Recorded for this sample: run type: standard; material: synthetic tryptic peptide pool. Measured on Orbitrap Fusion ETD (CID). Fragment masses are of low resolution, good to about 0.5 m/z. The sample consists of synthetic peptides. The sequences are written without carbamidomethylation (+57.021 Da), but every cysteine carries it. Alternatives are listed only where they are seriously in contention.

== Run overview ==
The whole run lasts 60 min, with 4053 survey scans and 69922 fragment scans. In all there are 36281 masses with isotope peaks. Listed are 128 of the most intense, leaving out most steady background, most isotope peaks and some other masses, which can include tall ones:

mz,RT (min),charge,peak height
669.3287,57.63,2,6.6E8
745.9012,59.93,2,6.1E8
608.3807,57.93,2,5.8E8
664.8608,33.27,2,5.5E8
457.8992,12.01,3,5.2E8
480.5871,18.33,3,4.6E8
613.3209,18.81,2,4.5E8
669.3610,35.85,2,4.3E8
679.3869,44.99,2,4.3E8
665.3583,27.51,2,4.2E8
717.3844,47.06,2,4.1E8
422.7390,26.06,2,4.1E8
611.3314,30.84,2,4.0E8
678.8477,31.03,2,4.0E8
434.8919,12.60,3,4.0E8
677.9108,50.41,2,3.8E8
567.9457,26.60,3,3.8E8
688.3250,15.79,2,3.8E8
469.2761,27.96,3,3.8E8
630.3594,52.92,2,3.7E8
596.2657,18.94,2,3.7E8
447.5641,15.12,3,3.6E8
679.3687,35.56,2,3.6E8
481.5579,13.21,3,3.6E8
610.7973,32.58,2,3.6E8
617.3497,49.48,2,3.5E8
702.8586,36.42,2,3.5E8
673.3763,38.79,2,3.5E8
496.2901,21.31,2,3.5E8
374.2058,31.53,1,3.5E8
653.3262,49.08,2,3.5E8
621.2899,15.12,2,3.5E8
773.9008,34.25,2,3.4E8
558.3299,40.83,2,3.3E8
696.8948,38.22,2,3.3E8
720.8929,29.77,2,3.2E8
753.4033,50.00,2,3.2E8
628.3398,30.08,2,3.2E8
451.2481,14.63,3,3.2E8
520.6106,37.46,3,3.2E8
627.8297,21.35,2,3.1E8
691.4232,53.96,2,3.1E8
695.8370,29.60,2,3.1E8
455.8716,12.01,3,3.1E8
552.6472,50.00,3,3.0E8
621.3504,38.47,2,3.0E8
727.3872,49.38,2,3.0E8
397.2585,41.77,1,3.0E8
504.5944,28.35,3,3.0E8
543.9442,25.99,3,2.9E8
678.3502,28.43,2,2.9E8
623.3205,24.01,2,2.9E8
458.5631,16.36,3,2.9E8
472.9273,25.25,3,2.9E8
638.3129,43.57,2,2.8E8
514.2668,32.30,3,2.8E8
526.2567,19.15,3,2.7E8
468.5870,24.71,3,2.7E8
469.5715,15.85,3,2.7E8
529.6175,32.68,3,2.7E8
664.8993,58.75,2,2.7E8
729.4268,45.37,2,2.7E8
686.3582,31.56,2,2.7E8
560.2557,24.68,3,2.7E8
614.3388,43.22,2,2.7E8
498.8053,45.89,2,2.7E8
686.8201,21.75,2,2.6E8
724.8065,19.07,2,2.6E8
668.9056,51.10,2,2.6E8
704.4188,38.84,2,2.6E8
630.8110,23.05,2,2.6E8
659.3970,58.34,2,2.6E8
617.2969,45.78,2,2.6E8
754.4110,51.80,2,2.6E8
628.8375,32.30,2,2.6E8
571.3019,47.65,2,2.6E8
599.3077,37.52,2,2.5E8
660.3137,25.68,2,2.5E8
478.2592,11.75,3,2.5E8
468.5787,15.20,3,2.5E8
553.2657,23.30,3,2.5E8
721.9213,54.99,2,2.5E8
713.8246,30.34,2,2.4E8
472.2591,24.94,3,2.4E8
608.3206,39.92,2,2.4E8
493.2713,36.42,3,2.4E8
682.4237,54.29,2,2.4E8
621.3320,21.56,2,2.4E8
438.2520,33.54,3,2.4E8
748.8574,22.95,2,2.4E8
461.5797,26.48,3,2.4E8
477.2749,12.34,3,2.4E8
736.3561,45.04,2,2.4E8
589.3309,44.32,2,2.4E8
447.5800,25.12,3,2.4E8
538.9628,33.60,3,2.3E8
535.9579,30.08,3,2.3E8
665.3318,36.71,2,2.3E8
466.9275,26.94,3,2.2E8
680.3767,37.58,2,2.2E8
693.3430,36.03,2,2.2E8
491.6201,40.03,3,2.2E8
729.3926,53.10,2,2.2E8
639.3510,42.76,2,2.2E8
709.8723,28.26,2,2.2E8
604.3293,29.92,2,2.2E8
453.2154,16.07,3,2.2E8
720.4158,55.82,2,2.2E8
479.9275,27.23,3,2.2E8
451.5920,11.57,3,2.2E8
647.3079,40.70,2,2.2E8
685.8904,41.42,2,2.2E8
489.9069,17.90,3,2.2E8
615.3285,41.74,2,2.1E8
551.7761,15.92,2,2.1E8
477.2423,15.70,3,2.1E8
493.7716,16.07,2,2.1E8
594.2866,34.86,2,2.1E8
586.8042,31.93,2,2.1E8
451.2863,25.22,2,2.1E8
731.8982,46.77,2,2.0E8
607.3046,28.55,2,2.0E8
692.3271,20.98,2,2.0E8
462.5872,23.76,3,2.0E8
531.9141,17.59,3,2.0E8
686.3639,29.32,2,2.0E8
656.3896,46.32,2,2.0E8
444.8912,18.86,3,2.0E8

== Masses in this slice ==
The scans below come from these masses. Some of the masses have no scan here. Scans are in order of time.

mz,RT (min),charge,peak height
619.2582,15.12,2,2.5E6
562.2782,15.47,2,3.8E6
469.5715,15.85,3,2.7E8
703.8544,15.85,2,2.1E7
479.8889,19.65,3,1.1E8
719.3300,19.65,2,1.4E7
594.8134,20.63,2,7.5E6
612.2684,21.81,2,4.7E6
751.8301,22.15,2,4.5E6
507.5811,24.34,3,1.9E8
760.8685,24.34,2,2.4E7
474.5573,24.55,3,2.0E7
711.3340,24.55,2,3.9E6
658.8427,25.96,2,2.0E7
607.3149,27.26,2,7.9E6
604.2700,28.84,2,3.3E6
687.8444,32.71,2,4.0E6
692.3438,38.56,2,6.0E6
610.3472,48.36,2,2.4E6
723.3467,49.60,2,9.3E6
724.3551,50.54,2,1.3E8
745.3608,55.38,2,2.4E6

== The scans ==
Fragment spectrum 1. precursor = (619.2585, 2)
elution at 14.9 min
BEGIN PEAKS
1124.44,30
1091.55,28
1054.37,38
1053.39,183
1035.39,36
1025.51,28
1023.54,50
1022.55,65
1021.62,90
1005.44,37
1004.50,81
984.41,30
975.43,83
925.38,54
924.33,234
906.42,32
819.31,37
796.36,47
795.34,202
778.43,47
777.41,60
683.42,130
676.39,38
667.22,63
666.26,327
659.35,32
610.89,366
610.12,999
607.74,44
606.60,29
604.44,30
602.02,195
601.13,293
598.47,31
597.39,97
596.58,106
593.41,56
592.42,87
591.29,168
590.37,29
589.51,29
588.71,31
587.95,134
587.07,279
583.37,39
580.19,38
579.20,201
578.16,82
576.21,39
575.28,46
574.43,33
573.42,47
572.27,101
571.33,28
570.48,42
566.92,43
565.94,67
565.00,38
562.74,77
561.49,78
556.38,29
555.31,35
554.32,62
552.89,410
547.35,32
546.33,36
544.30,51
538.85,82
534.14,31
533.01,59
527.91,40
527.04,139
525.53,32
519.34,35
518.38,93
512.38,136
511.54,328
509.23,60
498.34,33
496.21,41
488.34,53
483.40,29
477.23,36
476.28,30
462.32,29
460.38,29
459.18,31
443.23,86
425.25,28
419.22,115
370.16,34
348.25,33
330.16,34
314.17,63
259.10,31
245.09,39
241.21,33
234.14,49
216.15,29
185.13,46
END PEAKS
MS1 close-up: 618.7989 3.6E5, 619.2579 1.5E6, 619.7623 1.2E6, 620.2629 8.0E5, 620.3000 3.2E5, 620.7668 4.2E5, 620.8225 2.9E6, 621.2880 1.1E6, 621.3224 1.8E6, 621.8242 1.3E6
Putative peptide: LAEEESCRED
Certainty: very strong
Matched peaks: y(3) at 419.22 | y(4) at 579.20 | y(5) at 666.26 | y(6) at 795.34 | y(7) at 924.33 | y(8) at 1053.39 | y(9) at 1124.44 | b(2) at 185.13 | b(3) at 314.17 | b(4) at 443.23 | b(5) at 572.27 | b(6) at 659.35 | b(7) at 819.31 | b(8) at 975.43 | b(9)²⁺ at 552.89 | y(2)-H2O at 245.09 | y(7)-H2O at 906.42 | y(8)-H2O at 1035.39 | y(8)-H2O²⁺ at 518.38 | b(4)-H2O at 425.25 | p-H2O²⁺ at 610.12 | b(5) iso1 at 573.42 | y(4) iso1 at 580.19 | y(5) iso1 at 667.22 | y(6) iso1 at 796.36 | y(7) iso1 at 925.38 | y(8) iso1 at 1054.37

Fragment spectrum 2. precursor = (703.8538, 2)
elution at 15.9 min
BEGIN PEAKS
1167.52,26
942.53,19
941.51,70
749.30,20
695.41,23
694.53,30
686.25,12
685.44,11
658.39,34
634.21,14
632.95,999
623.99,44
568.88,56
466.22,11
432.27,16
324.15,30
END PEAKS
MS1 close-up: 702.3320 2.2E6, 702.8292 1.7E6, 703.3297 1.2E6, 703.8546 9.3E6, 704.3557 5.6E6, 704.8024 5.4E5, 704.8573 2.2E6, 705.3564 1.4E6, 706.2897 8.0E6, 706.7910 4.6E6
Putative peptide: AAPPEPGEPEERK
Certainty: strong
Matched peaks: y(3) at 432.27 | y(5) at 658.39 | y(8) at 941.51 | y(10) at 1167.52 | y(11)²⁺ at 632.95 | b(5) at 466.22 | b(8) at 749.30 | y(11)-H2O²⁺ at 623.99 | y(8) iso1 at 942.53

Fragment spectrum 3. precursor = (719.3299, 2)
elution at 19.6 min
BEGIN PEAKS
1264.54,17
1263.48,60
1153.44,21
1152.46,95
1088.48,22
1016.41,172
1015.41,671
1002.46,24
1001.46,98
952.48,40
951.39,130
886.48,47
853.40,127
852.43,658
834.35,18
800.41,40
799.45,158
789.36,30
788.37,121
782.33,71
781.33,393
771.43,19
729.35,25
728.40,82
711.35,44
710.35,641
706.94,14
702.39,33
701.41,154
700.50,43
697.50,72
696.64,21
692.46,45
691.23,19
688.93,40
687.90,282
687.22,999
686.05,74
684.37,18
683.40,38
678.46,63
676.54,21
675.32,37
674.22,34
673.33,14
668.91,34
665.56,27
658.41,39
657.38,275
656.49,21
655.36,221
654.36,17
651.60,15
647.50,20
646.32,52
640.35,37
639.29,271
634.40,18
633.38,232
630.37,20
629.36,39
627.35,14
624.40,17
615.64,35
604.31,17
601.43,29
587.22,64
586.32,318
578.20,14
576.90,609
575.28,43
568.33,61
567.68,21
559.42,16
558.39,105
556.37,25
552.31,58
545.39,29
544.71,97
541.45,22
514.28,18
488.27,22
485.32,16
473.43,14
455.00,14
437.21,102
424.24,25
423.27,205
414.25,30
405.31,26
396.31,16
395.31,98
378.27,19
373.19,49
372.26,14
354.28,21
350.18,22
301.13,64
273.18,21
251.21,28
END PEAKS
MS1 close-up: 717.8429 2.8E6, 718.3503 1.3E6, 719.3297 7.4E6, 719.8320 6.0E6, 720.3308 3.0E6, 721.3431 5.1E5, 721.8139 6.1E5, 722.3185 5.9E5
Putative peptide: TALHYAAASDM(+15.99)DR
Certainty: very strong
Matched peaks: y(3) at 437.21 | y(4) at 552.31 | y(5) at 639.29 | y(7) at 781.33 | y(8) at 852.43 | y(9) at 1015.41 | y(10) at 1152.46 | y(10)²⁺ at 576.90 | y(11)²⁺ at 633.38 | y(12)²⁺ at 668.91 | b(4) at 423.27 | b(5) at 586.32 | b(6) at 657.38 | b(7) at 728.40 | b(8) at 799.45 | b(9) at 886.48 | b(10) at 1001.46 | b(12) at 1263.48 | y(2)-NH3 at 273.18 | b(4)-H2O at 405.31 | b(5)-H2O at 568.33 | a(4) at 395.31 | a(5) at 558.39 | a(6) at 629.36 | b(4) iso1 at 424.24 | b(5) iso1 at 587.22 | y(5) iso1 at 640.35 | b(6) iso1 at 658.41 | b(7) iso1 at 729.35 | y(7) iso1 at 782.33 | b(8) iso1 at 800.41 | y(8) iso1 at 853.40 | b(10) iso1 at 1002.46 | y(9) iso1 at 1016.41 | y(10) iso1 at 1153.44 | b(12) iso1 at 1264.54

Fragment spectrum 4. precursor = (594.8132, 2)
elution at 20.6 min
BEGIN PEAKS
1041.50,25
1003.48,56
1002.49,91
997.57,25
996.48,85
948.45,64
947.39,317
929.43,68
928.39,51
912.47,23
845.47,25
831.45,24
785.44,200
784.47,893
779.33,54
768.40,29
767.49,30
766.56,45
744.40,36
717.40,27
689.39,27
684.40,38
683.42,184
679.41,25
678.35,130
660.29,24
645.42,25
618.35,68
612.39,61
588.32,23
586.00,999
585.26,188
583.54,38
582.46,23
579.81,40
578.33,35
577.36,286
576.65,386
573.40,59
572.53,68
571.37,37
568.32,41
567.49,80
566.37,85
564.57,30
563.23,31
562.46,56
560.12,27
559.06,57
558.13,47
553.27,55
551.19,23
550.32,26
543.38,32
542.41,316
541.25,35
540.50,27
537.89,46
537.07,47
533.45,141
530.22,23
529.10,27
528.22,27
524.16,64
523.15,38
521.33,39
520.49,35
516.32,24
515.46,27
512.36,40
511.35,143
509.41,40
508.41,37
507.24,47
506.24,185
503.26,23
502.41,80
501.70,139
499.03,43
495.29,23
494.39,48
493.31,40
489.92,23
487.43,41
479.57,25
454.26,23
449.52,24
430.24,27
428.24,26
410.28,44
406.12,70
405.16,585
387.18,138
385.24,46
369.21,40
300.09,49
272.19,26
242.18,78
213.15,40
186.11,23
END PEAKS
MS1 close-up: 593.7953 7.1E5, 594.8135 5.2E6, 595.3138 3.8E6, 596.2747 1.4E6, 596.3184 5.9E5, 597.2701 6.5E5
Putative peptide: KLPATTATPDSS
Certainty: very strong
Matched peaks: y(4) at 405.16 | y(5) at 506.24 | y(6) at 577.36 | y(7) at 678.35 | y(8) at 779.33 | y(10) at 947.39 | b(2) at 242.18 | b(4) at 410.28 | b(5) at 511.35 | b(6) at 612.39 | b(7) at 683.42 | b(8) at 784.47 | b(10) at 996.48 | b(11)²⁺ at 542.41 | y(4)-H2O at 387.18 | y(7)-H2O at 660.29 | y(10)-H2O at 929.43 | b(5)-H2O at 493.31 | b(5)-NH3 at 494.39 | b(11)-H2O²⁺ at 533.45 | p-H2O²⁺ at 586.00 | y(4) iso1 at 406.12 | y(5) iso1 at 507.24 | b(5) iso1 at 512.36 | y(6) iso1 at 578.33 | y(7) iso1 at 679.41 | b(7) iso1 at 684.40 | b(8) iso1 at 785.44 | y(10) iso1 at 948.45 | b(10) iso1 at 997.57

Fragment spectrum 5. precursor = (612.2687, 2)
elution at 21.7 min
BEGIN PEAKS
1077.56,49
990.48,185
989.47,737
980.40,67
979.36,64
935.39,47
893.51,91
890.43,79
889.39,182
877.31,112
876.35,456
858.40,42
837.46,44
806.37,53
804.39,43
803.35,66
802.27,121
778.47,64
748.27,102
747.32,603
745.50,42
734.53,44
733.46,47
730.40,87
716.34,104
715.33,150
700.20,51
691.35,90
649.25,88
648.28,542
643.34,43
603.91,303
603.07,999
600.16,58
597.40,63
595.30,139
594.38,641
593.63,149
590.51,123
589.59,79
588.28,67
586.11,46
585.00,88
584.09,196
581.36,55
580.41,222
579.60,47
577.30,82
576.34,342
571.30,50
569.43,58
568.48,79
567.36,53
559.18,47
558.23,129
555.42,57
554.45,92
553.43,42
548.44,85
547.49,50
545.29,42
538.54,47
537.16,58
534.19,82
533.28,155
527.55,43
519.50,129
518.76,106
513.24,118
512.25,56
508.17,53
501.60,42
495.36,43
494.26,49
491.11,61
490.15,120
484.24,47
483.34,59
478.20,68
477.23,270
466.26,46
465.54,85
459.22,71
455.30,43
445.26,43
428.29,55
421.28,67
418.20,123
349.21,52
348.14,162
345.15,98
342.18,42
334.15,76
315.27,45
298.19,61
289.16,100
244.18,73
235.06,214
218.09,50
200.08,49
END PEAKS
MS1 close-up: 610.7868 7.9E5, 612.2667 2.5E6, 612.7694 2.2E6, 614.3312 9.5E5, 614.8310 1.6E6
Putative peptide: SM(+15.99)LEVDDEGGR
Certainty: very strong
Matched peaks: y(3) at 289.16 | y(4) at 418.20 | y(5) at 533.28 | y(6) at 648.28 | y(7) at 747.32 | y(8) at 876.35 | y(9) at 989.47 | b(2) at 235.06 | b(3) at 348.14 | b(4) at 477.23 | b(5) at 576.34 | b(6) at 691.35 | b(7) at 806.37 | b(8) at 935.39 | y(8)-H2O at 858.40 | b(4)-H2O at 459.22 | b(5)-H2O at 558.23 | p-H2O²⁺ at 603.07 | b(4) iso1 at 478.20 | b(5)-H2O iso1 at 559.18 | b(5) iso1 at 577.30 | y(6) iso1 at 649.25 | y(7) iso1 at 748.27 | y(8) iso1 at 877.31 | y(9) iso1 at 990.48

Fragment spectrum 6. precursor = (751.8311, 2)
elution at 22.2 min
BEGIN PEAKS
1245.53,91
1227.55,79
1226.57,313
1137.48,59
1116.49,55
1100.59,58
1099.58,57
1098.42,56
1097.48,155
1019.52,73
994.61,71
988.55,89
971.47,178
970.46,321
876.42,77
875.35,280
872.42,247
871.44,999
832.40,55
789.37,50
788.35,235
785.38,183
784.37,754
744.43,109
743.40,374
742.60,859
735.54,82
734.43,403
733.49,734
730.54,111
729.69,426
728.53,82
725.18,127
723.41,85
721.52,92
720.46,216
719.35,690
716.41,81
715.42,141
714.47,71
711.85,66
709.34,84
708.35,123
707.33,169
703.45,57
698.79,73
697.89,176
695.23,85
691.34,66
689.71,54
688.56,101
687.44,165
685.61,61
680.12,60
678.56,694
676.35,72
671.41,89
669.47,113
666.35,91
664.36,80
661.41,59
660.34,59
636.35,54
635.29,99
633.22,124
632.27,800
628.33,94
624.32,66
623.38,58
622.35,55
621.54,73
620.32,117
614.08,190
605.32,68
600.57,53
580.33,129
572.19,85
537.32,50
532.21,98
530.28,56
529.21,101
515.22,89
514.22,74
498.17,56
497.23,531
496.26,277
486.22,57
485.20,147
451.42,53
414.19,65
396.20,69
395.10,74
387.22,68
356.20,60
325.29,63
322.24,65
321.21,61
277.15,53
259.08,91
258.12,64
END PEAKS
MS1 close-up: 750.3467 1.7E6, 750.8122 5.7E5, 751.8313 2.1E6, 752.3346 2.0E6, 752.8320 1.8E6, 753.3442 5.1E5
Putative peptide: PCEQISPEEEER
Certainty: moderate
Not ruled out: RPCEQISPEEEE - very weak
Matched peaks, taking the likeliest candidate: y(5) at 691.34 | y(6) at 788.35 | y(7) at 875.35 | y(8) at 988.55 | y(9) at 1116.49 | y(10) at 1245.53 | y(10)²⁺ at 623.38 | y(11)²⁺ at 703.45 | b(2) at 258.12 | b(3) at 387.22 | b(4) at 515.22 | b(5) at 628.33 | b(6) at 715.42 | y(9)-NH3 at 1099.58 | b(4)-H2O at 497.23 | p-H2O²⁺ at 742.60 | b(6) iso1 at 716.41 | y(6) iso1 at 789.37 | y(7) iso1 at 876.42

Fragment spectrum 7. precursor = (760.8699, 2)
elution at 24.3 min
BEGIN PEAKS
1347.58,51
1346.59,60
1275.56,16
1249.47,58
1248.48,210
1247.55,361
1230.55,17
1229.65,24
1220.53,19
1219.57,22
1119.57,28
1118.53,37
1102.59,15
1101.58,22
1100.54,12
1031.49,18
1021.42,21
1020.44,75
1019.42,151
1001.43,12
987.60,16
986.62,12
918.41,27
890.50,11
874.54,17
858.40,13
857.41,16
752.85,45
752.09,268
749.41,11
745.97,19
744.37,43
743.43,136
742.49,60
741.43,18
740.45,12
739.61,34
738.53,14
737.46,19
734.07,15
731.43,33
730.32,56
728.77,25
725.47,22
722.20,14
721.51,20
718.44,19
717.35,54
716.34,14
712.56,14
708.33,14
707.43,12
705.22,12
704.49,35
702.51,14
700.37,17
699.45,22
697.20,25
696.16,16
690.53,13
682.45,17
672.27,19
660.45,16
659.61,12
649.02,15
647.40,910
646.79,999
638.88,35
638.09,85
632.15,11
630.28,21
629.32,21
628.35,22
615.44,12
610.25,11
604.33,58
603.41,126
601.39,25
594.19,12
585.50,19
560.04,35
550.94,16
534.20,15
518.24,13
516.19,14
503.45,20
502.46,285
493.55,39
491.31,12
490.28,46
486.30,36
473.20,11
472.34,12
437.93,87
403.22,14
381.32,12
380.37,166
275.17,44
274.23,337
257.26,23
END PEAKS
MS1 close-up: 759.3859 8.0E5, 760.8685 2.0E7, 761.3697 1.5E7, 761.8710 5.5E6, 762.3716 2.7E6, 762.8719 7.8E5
Putative peptide: IDSSDEDRISEVR
Certainty: very strong
Matched peaks: y(2) at 274.23 | y(5) at 603.41 | y(6)²⁺ at 380.37 | y(7)²⁺ at 437.93 | y(8)²⁺ at 502.46 | y(11)²⁺ at 646.79 | y(12)²⁺ at 704.49 | b(8) at 918.41 | b(11) at 1247.55 | b(12) at 1346.59 | y(2)-NH3 at 257.26 | y(6)-NH3 at 742.49 | y(11)-H2O²⁺ at 638.09 | b(6)-NH3 at 630.28 | b(11)-H2O at 1229.65 | a(11) at 1219.57 | p-H2O²⁺ at 752.09 | y(5) iso1 at 604.33 | b(11) iso1 at 1248.48 | b(12) iso1 at 1347.58

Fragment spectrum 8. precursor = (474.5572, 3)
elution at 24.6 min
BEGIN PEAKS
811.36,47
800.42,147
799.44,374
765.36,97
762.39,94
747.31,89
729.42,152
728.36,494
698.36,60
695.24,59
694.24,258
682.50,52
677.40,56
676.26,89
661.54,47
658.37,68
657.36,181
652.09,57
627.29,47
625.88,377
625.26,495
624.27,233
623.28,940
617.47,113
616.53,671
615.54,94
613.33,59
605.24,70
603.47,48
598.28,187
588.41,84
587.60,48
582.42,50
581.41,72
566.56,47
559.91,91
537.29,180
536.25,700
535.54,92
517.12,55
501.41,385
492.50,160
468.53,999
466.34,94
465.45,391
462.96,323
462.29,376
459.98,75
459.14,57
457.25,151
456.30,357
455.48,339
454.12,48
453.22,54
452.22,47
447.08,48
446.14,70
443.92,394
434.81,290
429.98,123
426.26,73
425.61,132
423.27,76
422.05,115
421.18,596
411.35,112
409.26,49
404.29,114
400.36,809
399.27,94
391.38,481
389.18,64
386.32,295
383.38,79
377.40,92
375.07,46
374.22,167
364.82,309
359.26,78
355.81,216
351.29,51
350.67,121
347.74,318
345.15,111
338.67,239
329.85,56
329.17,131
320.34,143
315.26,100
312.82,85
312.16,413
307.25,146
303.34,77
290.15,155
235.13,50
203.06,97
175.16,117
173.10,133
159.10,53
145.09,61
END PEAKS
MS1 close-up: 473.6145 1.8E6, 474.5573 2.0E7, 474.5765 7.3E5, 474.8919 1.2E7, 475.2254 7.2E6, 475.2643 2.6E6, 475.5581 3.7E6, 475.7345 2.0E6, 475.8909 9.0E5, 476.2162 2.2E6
Compared with scan 3, the neutral mass is about 16.00 Da lighter. The peaks in common include that scan's b(6), b(7) and b(8). Moved by the same mass, divided by the ion's charge: scan 3's y(3) to 421.18, y(4) to 536.25, y(5) to 623.28, y(7) to 765.36, y(11)²⁺ to 625.26.
Putative peptide: TALHYAAASDMDR
Certainty: very strong
Matched peaks: y(1) at 175.16 | y(2) at 290.15 | y(3) at 421.18 | y(4) at 536.25 | y(5) at 623.28 | y(5)²⁺ at 312.16 | y(6) at 694.24 | y(6)²⁺ at 347.74 | y(7) at 765.36 | y(11)²⁺ at 625.26 | b(2) at 173.10 | b(6) at 657.36 | b(6)²⁺ at 329.17 | b(7) at 728.36 | b(7)²⁺ at 364.82 | b(8) at 799.44 | b(8)²⁺ at 400.36 | b(9)²⁺ at 443.92 | b(10)²⁺ at 501.41 | y(5)-H2O at 605.24 | b(6)-H2O²⁺ at 320.34 | b(7)-H2O²⁺ at 355.81 | b(8)-H2O²⁺ at 391.38 | a(2) at 145.09 | p-H2O³⁺ at 468.53 | y(3) iso1 at 422.05 | y(4) iso1 at 537.29 | b(6) iso1 at 658.37 | y(6) iso1 at 695.24 | b(7) iso1 at 729.42 | b(8) iso1 at 800.42

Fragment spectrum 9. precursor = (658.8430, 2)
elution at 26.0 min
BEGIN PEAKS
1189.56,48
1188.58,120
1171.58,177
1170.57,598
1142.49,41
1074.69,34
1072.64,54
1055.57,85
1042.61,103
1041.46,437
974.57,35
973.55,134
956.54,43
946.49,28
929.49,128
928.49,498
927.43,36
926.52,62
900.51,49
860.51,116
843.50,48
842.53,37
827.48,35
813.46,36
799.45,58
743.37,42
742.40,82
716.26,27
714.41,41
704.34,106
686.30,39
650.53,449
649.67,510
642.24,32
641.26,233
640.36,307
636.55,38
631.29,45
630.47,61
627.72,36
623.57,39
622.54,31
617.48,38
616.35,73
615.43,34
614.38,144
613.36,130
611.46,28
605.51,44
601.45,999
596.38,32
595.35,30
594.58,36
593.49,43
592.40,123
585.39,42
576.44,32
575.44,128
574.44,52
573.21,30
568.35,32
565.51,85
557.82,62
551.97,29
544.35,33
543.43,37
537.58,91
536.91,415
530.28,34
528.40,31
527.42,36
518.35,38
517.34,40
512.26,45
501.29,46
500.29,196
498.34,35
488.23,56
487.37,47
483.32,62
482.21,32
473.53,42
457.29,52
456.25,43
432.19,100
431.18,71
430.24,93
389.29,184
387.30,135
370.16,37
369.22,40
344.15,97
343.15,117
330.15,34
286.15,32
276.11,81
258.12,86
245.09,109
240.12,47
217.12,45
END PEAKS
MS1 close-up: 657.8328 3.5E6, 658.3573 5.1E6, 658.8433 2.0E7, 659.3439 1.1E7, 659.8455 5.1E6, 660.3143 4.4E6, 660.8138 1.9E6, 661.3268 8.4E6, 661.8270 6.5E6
Putative peptide: DEVLREGELEK
Certainty: very strong
Matched peaks: y(2) at 276.11 | y(3) at 389.29 | y(4) at 518.35 | y(5) at 575.44 | y(6) at 704.34 | y(7) at 860.51 | y(8) at 973.55 | y(9) at 1072.64 | y(9)²⁺ at 536.91 | y(10)²⁺ at 601.45 | b(2) at 245.09 | b(3) at 344.15 | b(4) at 457.29 | b(5) at 613.36 | b(6) at 742.40 | b(7) at 799.45 | b(8) at 928.49 | b(9) at 1041.46 | b(10) at 1170.57 | y(2)-H2O at 258.12 | y(4)-H2O at 500.29 | y(6)-H2O at 686.30 | y(7)-H2O at 842.53 | y(7)-NH3 at 843.50 | y(8)-NH3 at 956.54 | y(9)-NH3 at 1055.57 | y(10)-H2O²⁺ at 592.40 | b(5)-NH3 at 596.38 | a(2) at 217.12 | a(5) at 585.39 | a(6) at 714.41 | a(8) at 900.51 | p-H2O²⁺ at 649.67 | y(5) iso1 at 576.44 | b(6) iso1 at 743.37 | b(8) iso1 at 929.49 | y(8) iso1 at 974.57 | b(9) iso1 at 1042.61 | b(10) iso1 at 1171.58

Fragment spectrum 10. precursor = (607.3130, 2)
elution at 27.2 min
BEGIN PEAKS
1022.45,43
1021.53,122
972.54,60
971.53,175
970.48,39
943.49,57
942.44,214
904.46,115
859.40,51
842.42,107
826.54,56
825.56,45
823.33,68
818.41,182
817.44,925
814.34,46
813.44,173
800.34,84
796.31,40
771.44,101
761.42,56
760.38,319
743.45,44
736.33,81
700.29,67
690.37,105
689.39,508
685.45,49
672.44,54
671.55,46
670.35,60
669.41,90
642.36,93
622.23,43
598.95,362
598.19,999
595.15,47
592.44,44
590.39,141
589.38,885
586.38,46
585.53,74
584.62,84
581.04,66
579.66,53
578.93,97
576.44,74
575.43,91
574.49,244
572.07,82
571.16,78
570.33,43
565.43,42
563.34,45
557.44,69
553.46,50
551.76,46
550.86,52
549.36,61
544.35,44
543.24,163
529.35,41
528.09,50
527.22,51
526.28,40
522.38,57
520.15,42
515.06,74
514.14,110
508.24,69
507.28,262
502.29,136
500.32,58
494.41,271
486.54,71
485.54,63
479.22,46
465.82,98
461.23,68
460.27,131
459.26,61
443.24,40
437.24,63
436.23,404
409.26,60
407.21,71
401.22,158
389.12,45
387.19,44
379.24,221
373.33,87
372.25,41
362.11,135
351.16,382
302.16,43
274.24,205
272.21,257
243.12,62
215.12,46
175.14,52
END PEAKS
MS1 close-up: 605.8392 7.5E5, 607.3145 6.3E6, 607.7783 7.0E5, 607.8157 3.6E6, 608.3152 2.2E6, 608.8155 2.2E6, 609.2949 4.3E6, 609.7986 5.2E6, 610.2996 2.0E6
Putative peptide: LEEAEQLEPR
Certainty: very strong
Matched peaks: y(1) at 175.14 | y(2) at 272.21 | y(3) at 401.22 | y(5) at 642.36 | y(6) at 771.44 | y(7) at 842.42 | y(8) at 971.53 | b(2) at 243.12 | b(3) at 372.25 | b(4) at 443.24 | b(6) at 700.29 | b(7) at 813.44 | b(8) at 942.44 | b(7)-NH3 at 796.31 | b(9)-H2O at 1021.53 | a(2) at 215.12 | p-H2O²⁺ at 598.19 | b(7) iso1 at 814.34 | b(8) iso1 at 943.49 | y(8) iso1 at 972.54

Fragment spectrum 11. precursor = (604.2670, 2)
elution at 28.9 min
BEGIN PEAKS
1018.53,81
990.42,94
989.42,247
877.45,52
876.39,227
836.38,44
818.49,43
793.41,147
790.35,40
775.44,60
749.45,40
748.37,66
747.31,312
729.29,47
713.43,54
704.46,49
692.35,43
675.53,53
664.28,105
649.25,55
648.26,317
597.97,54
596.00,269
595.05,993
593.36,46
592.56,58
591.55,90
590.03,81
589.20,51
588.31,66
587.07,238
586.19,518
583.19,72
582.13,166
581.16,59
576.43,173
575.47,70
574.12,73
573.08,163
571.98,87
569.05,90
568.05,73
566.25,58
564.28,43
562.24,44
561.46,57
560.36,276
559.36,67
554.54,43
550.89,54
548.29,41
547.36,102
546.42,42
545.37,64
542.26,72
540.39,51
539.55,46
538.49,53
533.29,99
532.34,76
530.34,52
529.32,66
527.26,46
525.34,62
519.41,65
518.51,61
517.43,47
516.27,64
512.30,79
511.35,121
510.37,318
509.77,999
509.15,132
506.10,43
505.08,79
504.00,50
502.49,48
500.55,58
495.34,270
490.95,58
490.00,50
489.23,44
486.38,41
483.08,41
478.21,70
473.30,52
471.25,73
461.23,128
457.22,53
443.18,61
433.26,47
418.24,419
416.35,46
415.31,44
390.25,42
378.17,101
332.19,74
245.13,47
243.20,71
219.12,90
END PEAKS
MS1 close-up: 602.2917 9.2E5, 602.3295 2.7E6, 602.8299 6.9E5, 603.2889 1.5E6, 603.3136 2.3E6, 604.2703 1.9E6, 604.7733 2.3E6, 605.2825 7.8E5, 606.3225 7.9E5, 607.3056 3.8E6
Against scan 5, this peptide measures about 16.00 Da lighter. Shared peaks include scan 5's y(4), y(5), y(6), y(7), y(8) and y(9). Moved by the same mass: that scan's b(2) to 219.12, b(3) to 332.19, b(4) to 461.23, b(5) to 560.36, b(7) to 790.35.
Putative peptide: SMLEVDDEGGR
Certainty: strong
Matched peaks: y(4) at 418.24 | y(5) at 533.29 | y(6) at 648.26 | y(7) at 747.31 | y(8) at 876.39 | y(9) at 989.42 | y(9)²⁺ at 495.34 | b(2) at 219.12 | b(3) at 332.19 | b(4) at 461.23 | b(5) at 560.36 | b(7) at 790.35 | y(5)-NH3 at 516.27 | y(7)-H2O at 729.29 | b(4)-H2O at 443.18 | b(5)-H2O at 542.26 | a(4) at 433.26 | p-H2O²⁺ at 595.05 | b(5) iso1 at 561.46 | y(6) iso1 at 649.25 | y(7) iso1 at 748.37 | y(8) iso1 at 877.45 | y(9) iso1 at 990.42

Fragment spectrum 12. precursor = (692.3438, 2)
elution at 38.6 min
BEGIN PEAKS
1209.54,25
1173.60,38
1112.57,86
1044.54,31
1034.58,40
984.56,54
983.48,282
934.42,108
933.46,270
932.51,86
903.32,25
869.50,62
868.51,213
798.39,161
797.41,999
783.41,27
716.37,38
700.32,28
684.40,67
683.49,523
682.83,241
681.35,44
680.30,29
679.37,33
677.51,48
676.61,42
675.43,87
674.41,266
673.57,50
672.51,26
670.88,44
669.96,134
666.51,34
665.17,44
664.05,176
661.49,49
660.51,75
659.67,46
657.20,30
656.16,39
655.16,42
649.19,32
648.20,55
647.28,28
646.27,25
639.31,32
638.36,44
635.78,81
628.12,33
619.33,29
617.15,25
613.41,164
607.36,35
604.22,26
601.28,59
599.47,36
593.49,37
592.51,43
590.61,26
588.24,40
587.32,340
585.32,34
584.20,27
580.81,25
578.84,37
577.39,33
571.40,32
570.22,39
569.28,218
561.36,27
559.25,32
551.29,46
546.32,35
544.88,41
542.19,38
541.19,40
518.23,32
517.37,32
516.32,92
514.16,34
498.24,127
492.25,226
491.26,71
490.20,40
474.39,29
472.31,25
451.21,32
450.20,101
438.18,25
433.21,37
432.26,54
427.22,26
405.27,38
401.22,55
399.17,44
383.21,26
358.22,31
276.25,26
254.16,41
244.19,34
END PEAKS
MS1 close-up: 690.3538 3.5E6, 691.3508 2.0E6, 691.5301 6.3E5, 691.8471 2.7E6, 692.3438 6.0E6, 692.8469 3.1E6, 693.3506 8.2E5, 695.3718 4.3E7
Putative peptide: ASLEDAPVDD(-18.01)LTR
Certainty: very weak
Not ruled out: ASLEDAPVD(-18.01)DLTR - very weak; ASLEDAPVDDLT(-18.01)R - very weak
Matched peaks, taking the likeliest candidate: y(2) at 276.25 | y(5) at 601.28 | y(6) at 700.32 | y(7) at 797.41 | y(8) at 868.51 | y(9) at 983.48 | y(9)²⁺ at 492.25 | y(10) at 1112.57 | y(11)²⁺ at 613.41 | b(4) at 401.22 | b(5) at 516.32 | b(6) at 587.32 | b(8) at 783.41 | b(12) at 1209.54 | b(3)-H2O at 254.16 | b(4)-H2O at 383.21 | b(5)-H2O at 498.24 | b(6)-H2O at 569.28 | a(3) at 244.19 | p-H2O²⁺ at 683.49 | b(5) iso1 at 517.37 | b(6)-H2O iso1 at 570.22 | b(6) iso1 at 588.24 | y(7) iso1 at 798.39 | y(8) iso1 at 869.50 | y(9) iso1 at 984.56

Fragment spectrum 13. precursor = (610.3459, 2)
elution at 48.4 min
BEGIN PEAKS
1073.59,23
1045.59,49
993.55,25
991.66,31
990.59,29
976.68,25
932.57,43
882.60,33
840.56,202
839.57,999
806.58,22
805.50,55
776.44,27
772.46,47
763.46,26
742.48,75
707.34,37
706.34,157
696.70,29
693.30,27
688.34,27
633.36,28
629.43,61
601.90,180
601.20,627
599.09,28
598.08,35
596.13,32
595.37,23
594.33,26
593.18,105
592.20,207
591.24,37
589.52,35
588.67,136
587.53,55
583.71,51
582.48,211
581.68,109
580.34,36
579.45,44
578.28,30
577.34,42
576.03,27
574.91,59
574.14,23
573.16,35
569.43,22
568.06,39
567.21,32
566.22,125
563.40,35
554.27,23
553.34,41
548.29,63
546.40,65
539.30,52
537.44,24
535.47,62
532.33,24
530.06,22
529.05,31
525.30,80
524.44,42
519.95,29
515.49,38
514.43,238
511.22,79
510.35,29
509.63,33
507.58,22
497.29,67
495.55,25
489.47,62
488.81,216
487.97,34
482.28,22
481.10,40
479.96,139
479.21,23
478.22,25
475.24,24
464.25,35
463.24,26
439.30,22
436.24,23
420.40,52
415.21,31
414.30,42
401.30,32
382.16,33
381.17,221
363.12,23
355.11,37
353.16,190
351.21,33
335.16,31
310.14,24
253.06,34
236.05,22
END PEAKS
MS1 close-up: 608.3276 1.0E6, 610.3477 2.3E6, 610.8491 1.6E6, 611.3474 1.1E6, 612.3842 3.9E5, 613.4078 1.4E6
Putative peptide: AGDHPIDLLLR
Certainty: very strong
Matched peaks: y(3) at 401.30 | y(4) at 514.43 | y(5) at 629.43 | y(6) at 742.48 | y(7) at 839.57 | y(8) at 976.68 | y(8)²⁺ at 488.81 | b(4) at 381.17 | b(5) at 478.22 | b(6) at 591.24 | b(7) at 706.34 | b(9) at 932.57 | b(10) at 1045.59 | y(8)-H2O²⁺ at 479.96 | y(9)-H2O at 1073.59 | b(4)-H2O at 363.12 | b(7)-H2O at 688.34 | a(4) at 353.16 | p-H2O²⁺ at 601.20 | b(4) iso1 at 382.16 | y(4) iso1 at 515.49 | b(7) iso1 at 707.34 | y(7) iso1 at 840.56

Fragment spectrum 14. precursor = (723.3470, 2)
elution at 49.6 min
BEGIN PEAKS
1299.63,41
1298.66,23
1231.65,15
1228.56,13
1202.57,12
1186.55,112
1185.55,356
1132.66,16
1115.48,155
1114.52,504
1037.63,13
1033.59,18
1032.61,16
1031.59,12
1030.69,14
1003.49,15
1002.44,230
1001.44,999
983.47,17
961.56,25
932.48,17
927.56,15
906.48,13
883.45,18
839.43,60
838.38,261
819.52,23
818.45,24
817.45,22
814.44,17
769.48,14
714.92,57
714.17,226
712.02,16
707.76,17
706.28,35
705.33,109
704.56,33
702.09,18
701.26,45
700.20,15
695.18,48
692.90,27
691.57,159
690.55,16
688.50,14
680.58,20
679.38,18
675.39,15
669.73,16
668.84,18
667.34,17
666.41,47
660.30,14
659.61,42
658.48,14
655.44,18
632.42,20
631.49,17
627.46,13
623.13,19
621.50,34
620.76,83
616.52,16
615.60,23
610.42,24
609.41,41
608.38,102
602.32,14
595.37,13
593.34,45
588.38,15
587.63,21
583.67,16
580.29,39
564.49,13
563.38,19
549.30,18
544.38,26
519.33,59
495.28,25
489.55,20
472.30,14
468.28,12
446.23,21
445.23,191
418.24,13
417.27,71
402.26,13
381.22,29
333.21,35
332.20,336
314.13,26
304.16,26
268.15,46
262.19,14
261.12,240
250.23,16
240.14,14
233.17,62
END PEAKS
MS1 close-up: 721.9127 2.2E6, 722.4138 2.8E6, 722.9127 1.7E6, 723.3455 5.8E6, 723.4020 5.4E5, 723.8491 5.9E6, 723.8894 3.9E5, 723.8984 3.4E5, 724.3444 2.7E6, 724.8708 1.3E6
Putative peptide: M(+15.99)LAIYDGFD(-18.01)GFAK
Certainty: moderate
Matched peaks: y(5) at 519.33 | y(6) at 666.41 | y(8) at 838.38 | y(9) at 1001.44 | y(10) at 1114.52 | y(11) at 1185.55 | y(11)²⁺ at 593.34 | y(12) at 1298.66 | b(2) at 261.12 | b(3) at 332.20 | b(4) at 445.23 | b(5) at 608.38 | b(12) at 1299.63 | b(3)-H2O at 314.13 | a(2) at 233.17 | a(3) at 304.16 | a(4) at 417.27 | a(5) at 580.29 | b(6)-H2O or y(7)-H2O at 705.33 | p-H2O²⁺ at 714.17 | b(4) iso1 at 446.23 | b(5) iso1 at 609.41 | y(6) iso1 at 667.34 | y(8) iso1 at 839.43 | y(9) iso1 at 1002.44 | y(10) iso1 at 1115.48 | y(11) iso1 at 1186.55

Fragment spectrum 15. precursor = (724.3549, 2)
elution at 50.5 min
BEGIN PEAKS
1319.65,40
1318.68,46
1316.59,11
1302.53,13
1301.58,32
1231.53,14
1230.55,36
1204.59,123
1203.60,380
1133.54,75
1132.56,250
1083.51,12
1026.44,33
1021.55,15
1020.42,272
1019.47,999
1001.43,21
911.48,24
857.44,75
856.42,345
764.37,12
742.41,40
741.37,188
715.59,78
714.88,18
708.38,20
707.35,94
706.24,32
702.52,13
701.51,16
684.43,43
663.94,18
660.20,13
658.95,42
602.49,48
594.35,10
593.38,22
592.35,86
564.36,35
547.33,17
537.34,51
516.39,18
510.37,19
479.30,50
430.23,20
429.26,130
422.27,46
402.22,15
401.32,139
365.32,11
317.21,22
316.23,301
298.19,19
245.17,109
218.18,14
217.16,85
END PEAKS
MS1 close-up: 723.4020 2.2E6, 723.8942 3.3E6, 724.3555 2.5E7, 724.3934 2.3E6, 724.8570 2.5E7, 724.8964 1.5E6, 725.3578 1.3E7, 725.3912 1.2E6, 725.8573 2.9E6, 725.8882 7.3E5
Putative peptide: MLAIYDGFDGFAK
Certainty: very strong
Matched peaks: y(4) at 422.27 | y(5) at 537.34 | y(6) at 684.43 | y(7) at 741.37 | y(8) at 856.42 | y(9) at 1019.47 | y(10) at 1132.56 | y(11) at 1203.60 | y(11)²⁺ at 602.49 | y(12)²⁺ at 658.95 | b(2) at 245.17 | b(3) at 316.23 | b(4) at 429.26 | b(5) at 592.35 | b(6) at 707.35 | b(7) at 764.37 | b(8) at 911.48 | b(9) at 1026.44 | b(10) at 1083.51 | b(11) at 1230.55 | b(12) at 1301.58 | y(9)-H2O at 1001.43 | b(3)-H2O at 298.19 | a(2) at 217.16 | a(4) at 401.32 | a(5) at 564.36 | p-H2O²⁺ at 715.59 | b(4) iso1 at 430.23 | b(5) iso1 at 593.38 | b(6) iso1 at 708.38 | y(7) iso1 at 742.41 | y(8) iso1 at 857.44 | y(9) iso1 at 1020.42 | y(10) iso1 at 1133.54 | y(11) iso1 at 1204.59 | b(11) iso1 at 1231.53 | b(12) iso1 at 1302.53

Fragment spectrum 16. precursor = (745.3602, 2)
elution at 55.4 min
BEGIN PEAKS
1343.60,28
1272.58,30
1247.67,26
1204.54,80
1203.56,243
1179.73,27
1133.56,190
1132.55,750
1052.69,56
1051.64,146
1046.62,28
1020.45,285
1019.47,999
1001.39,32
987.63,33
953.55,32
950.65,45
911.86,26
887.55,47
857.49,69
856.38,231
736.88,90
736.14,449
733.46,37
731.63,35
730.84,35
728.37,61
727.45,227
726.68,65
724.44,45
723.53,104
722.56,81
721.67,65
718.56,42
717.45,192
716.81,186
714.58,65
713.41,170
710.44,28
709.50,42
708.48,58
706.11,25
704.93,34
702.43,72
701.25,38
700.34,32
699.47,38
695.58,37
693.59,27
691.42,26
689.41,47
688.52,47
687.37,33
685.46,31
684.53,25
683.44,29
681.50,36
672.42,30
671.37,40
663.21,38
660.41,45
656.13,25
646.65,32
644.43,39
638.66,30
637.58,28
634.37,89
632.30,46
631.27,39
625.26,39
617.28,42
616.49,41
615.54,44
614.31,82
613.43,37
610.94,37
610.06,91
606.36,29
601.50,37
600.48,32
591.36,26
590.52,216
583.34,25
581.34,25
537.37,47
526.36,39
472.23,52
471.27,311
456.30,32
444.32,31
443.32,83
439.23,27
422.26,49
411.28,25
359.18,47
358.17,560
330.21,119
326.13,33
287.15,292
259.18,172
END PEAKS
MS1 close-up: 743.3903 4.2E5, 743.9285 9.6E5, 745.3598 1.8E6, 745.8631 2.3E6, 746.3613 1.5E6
Relative to scan 15, this peptide measures about 42.01 Da heavier. Shared peaks include scan 15's y(4), y(5), y(8), y(9), y(10) and y(11). Moved by the same mass: that scan's b(2) to 287.15, b(3) to 358.17, b(4) to 471.27, b(5) to 634.37, b(8) to 953.55.
Putative peptide: (+26.02)-M(+15.99)LAIYDGFDGFAK
Certainty: strong
Matched peaks: y(4) at 422.26 | y(5) at 537.37 | y(8) at 856.38 | y(9) at 1019.47 | y(10) at 1132.55 | y(11) at 1203.56 | b(2) at 287.15 | b(3) at 358.17 | b(4) at 471.27 | b(5) at 634.37 | b(8) at 953.55 | b(11) at 1272.58 | b(12) at 1343.60 | y(9)-H2O at 1001.39 | a(2) at 259.18 | a(3) at 330.21 | a(4) at 443.32 | a(5) at 606.36 | p-H2O²⁺ at 736.14 | b(3) iso1 at 359.18 | b(4) iso1 at 472.23 | y(8) iso1 at 857.49 | y(9) iso1 at 1020.45 | y(10) iso1 at 1133.56 | y(11) iso1 at 1204.54

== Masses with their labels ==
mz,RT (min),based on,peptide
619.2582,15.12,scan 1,LAEEESCRED
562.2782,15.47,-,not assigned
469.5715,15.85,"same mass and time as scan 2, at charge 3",AAPPEPGEPEERK
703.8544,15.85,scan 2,AAPPEPGEPEERK
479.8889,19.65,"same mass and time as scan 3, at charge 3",TALHYAAASDM(+15.99)DR
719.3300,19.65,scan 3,TALHYAAASDM(+15.99)DR
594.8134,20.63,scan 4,KLPATTATPDSS
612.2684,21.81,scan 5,SM(+15.99)LEVDDEGGR
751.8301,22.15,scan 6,PCEQISPEEEER (uncertain)
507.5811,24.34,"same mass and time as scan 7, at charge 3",IDSSDEDRISEVR
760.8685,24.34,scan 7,IDSSDEDRISEVR
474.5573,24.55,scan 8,TALHYAAASDMDR
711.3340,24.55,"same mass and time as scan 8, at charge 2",TALHYAAASDMDR
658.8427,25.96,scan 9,DEVLREGELEK
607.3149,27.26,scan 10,LEEAEQLEPR
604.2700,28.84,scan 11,SMLEVDDEGGR
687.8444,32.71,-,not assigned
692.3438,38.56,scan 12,ASLEDAPVDD(-18.01)LTR (site uncertain)
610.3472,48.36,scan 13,AGDHPIDLLLR
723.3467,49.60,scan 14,M(+15.99)LAIYDGFD(-18.01)GFAK (uncertain)
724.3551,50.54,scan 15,MLAIYDGFDGFAK
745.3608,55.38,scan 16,(+26.02)-M(+15.99)LAIYDGFDGFAK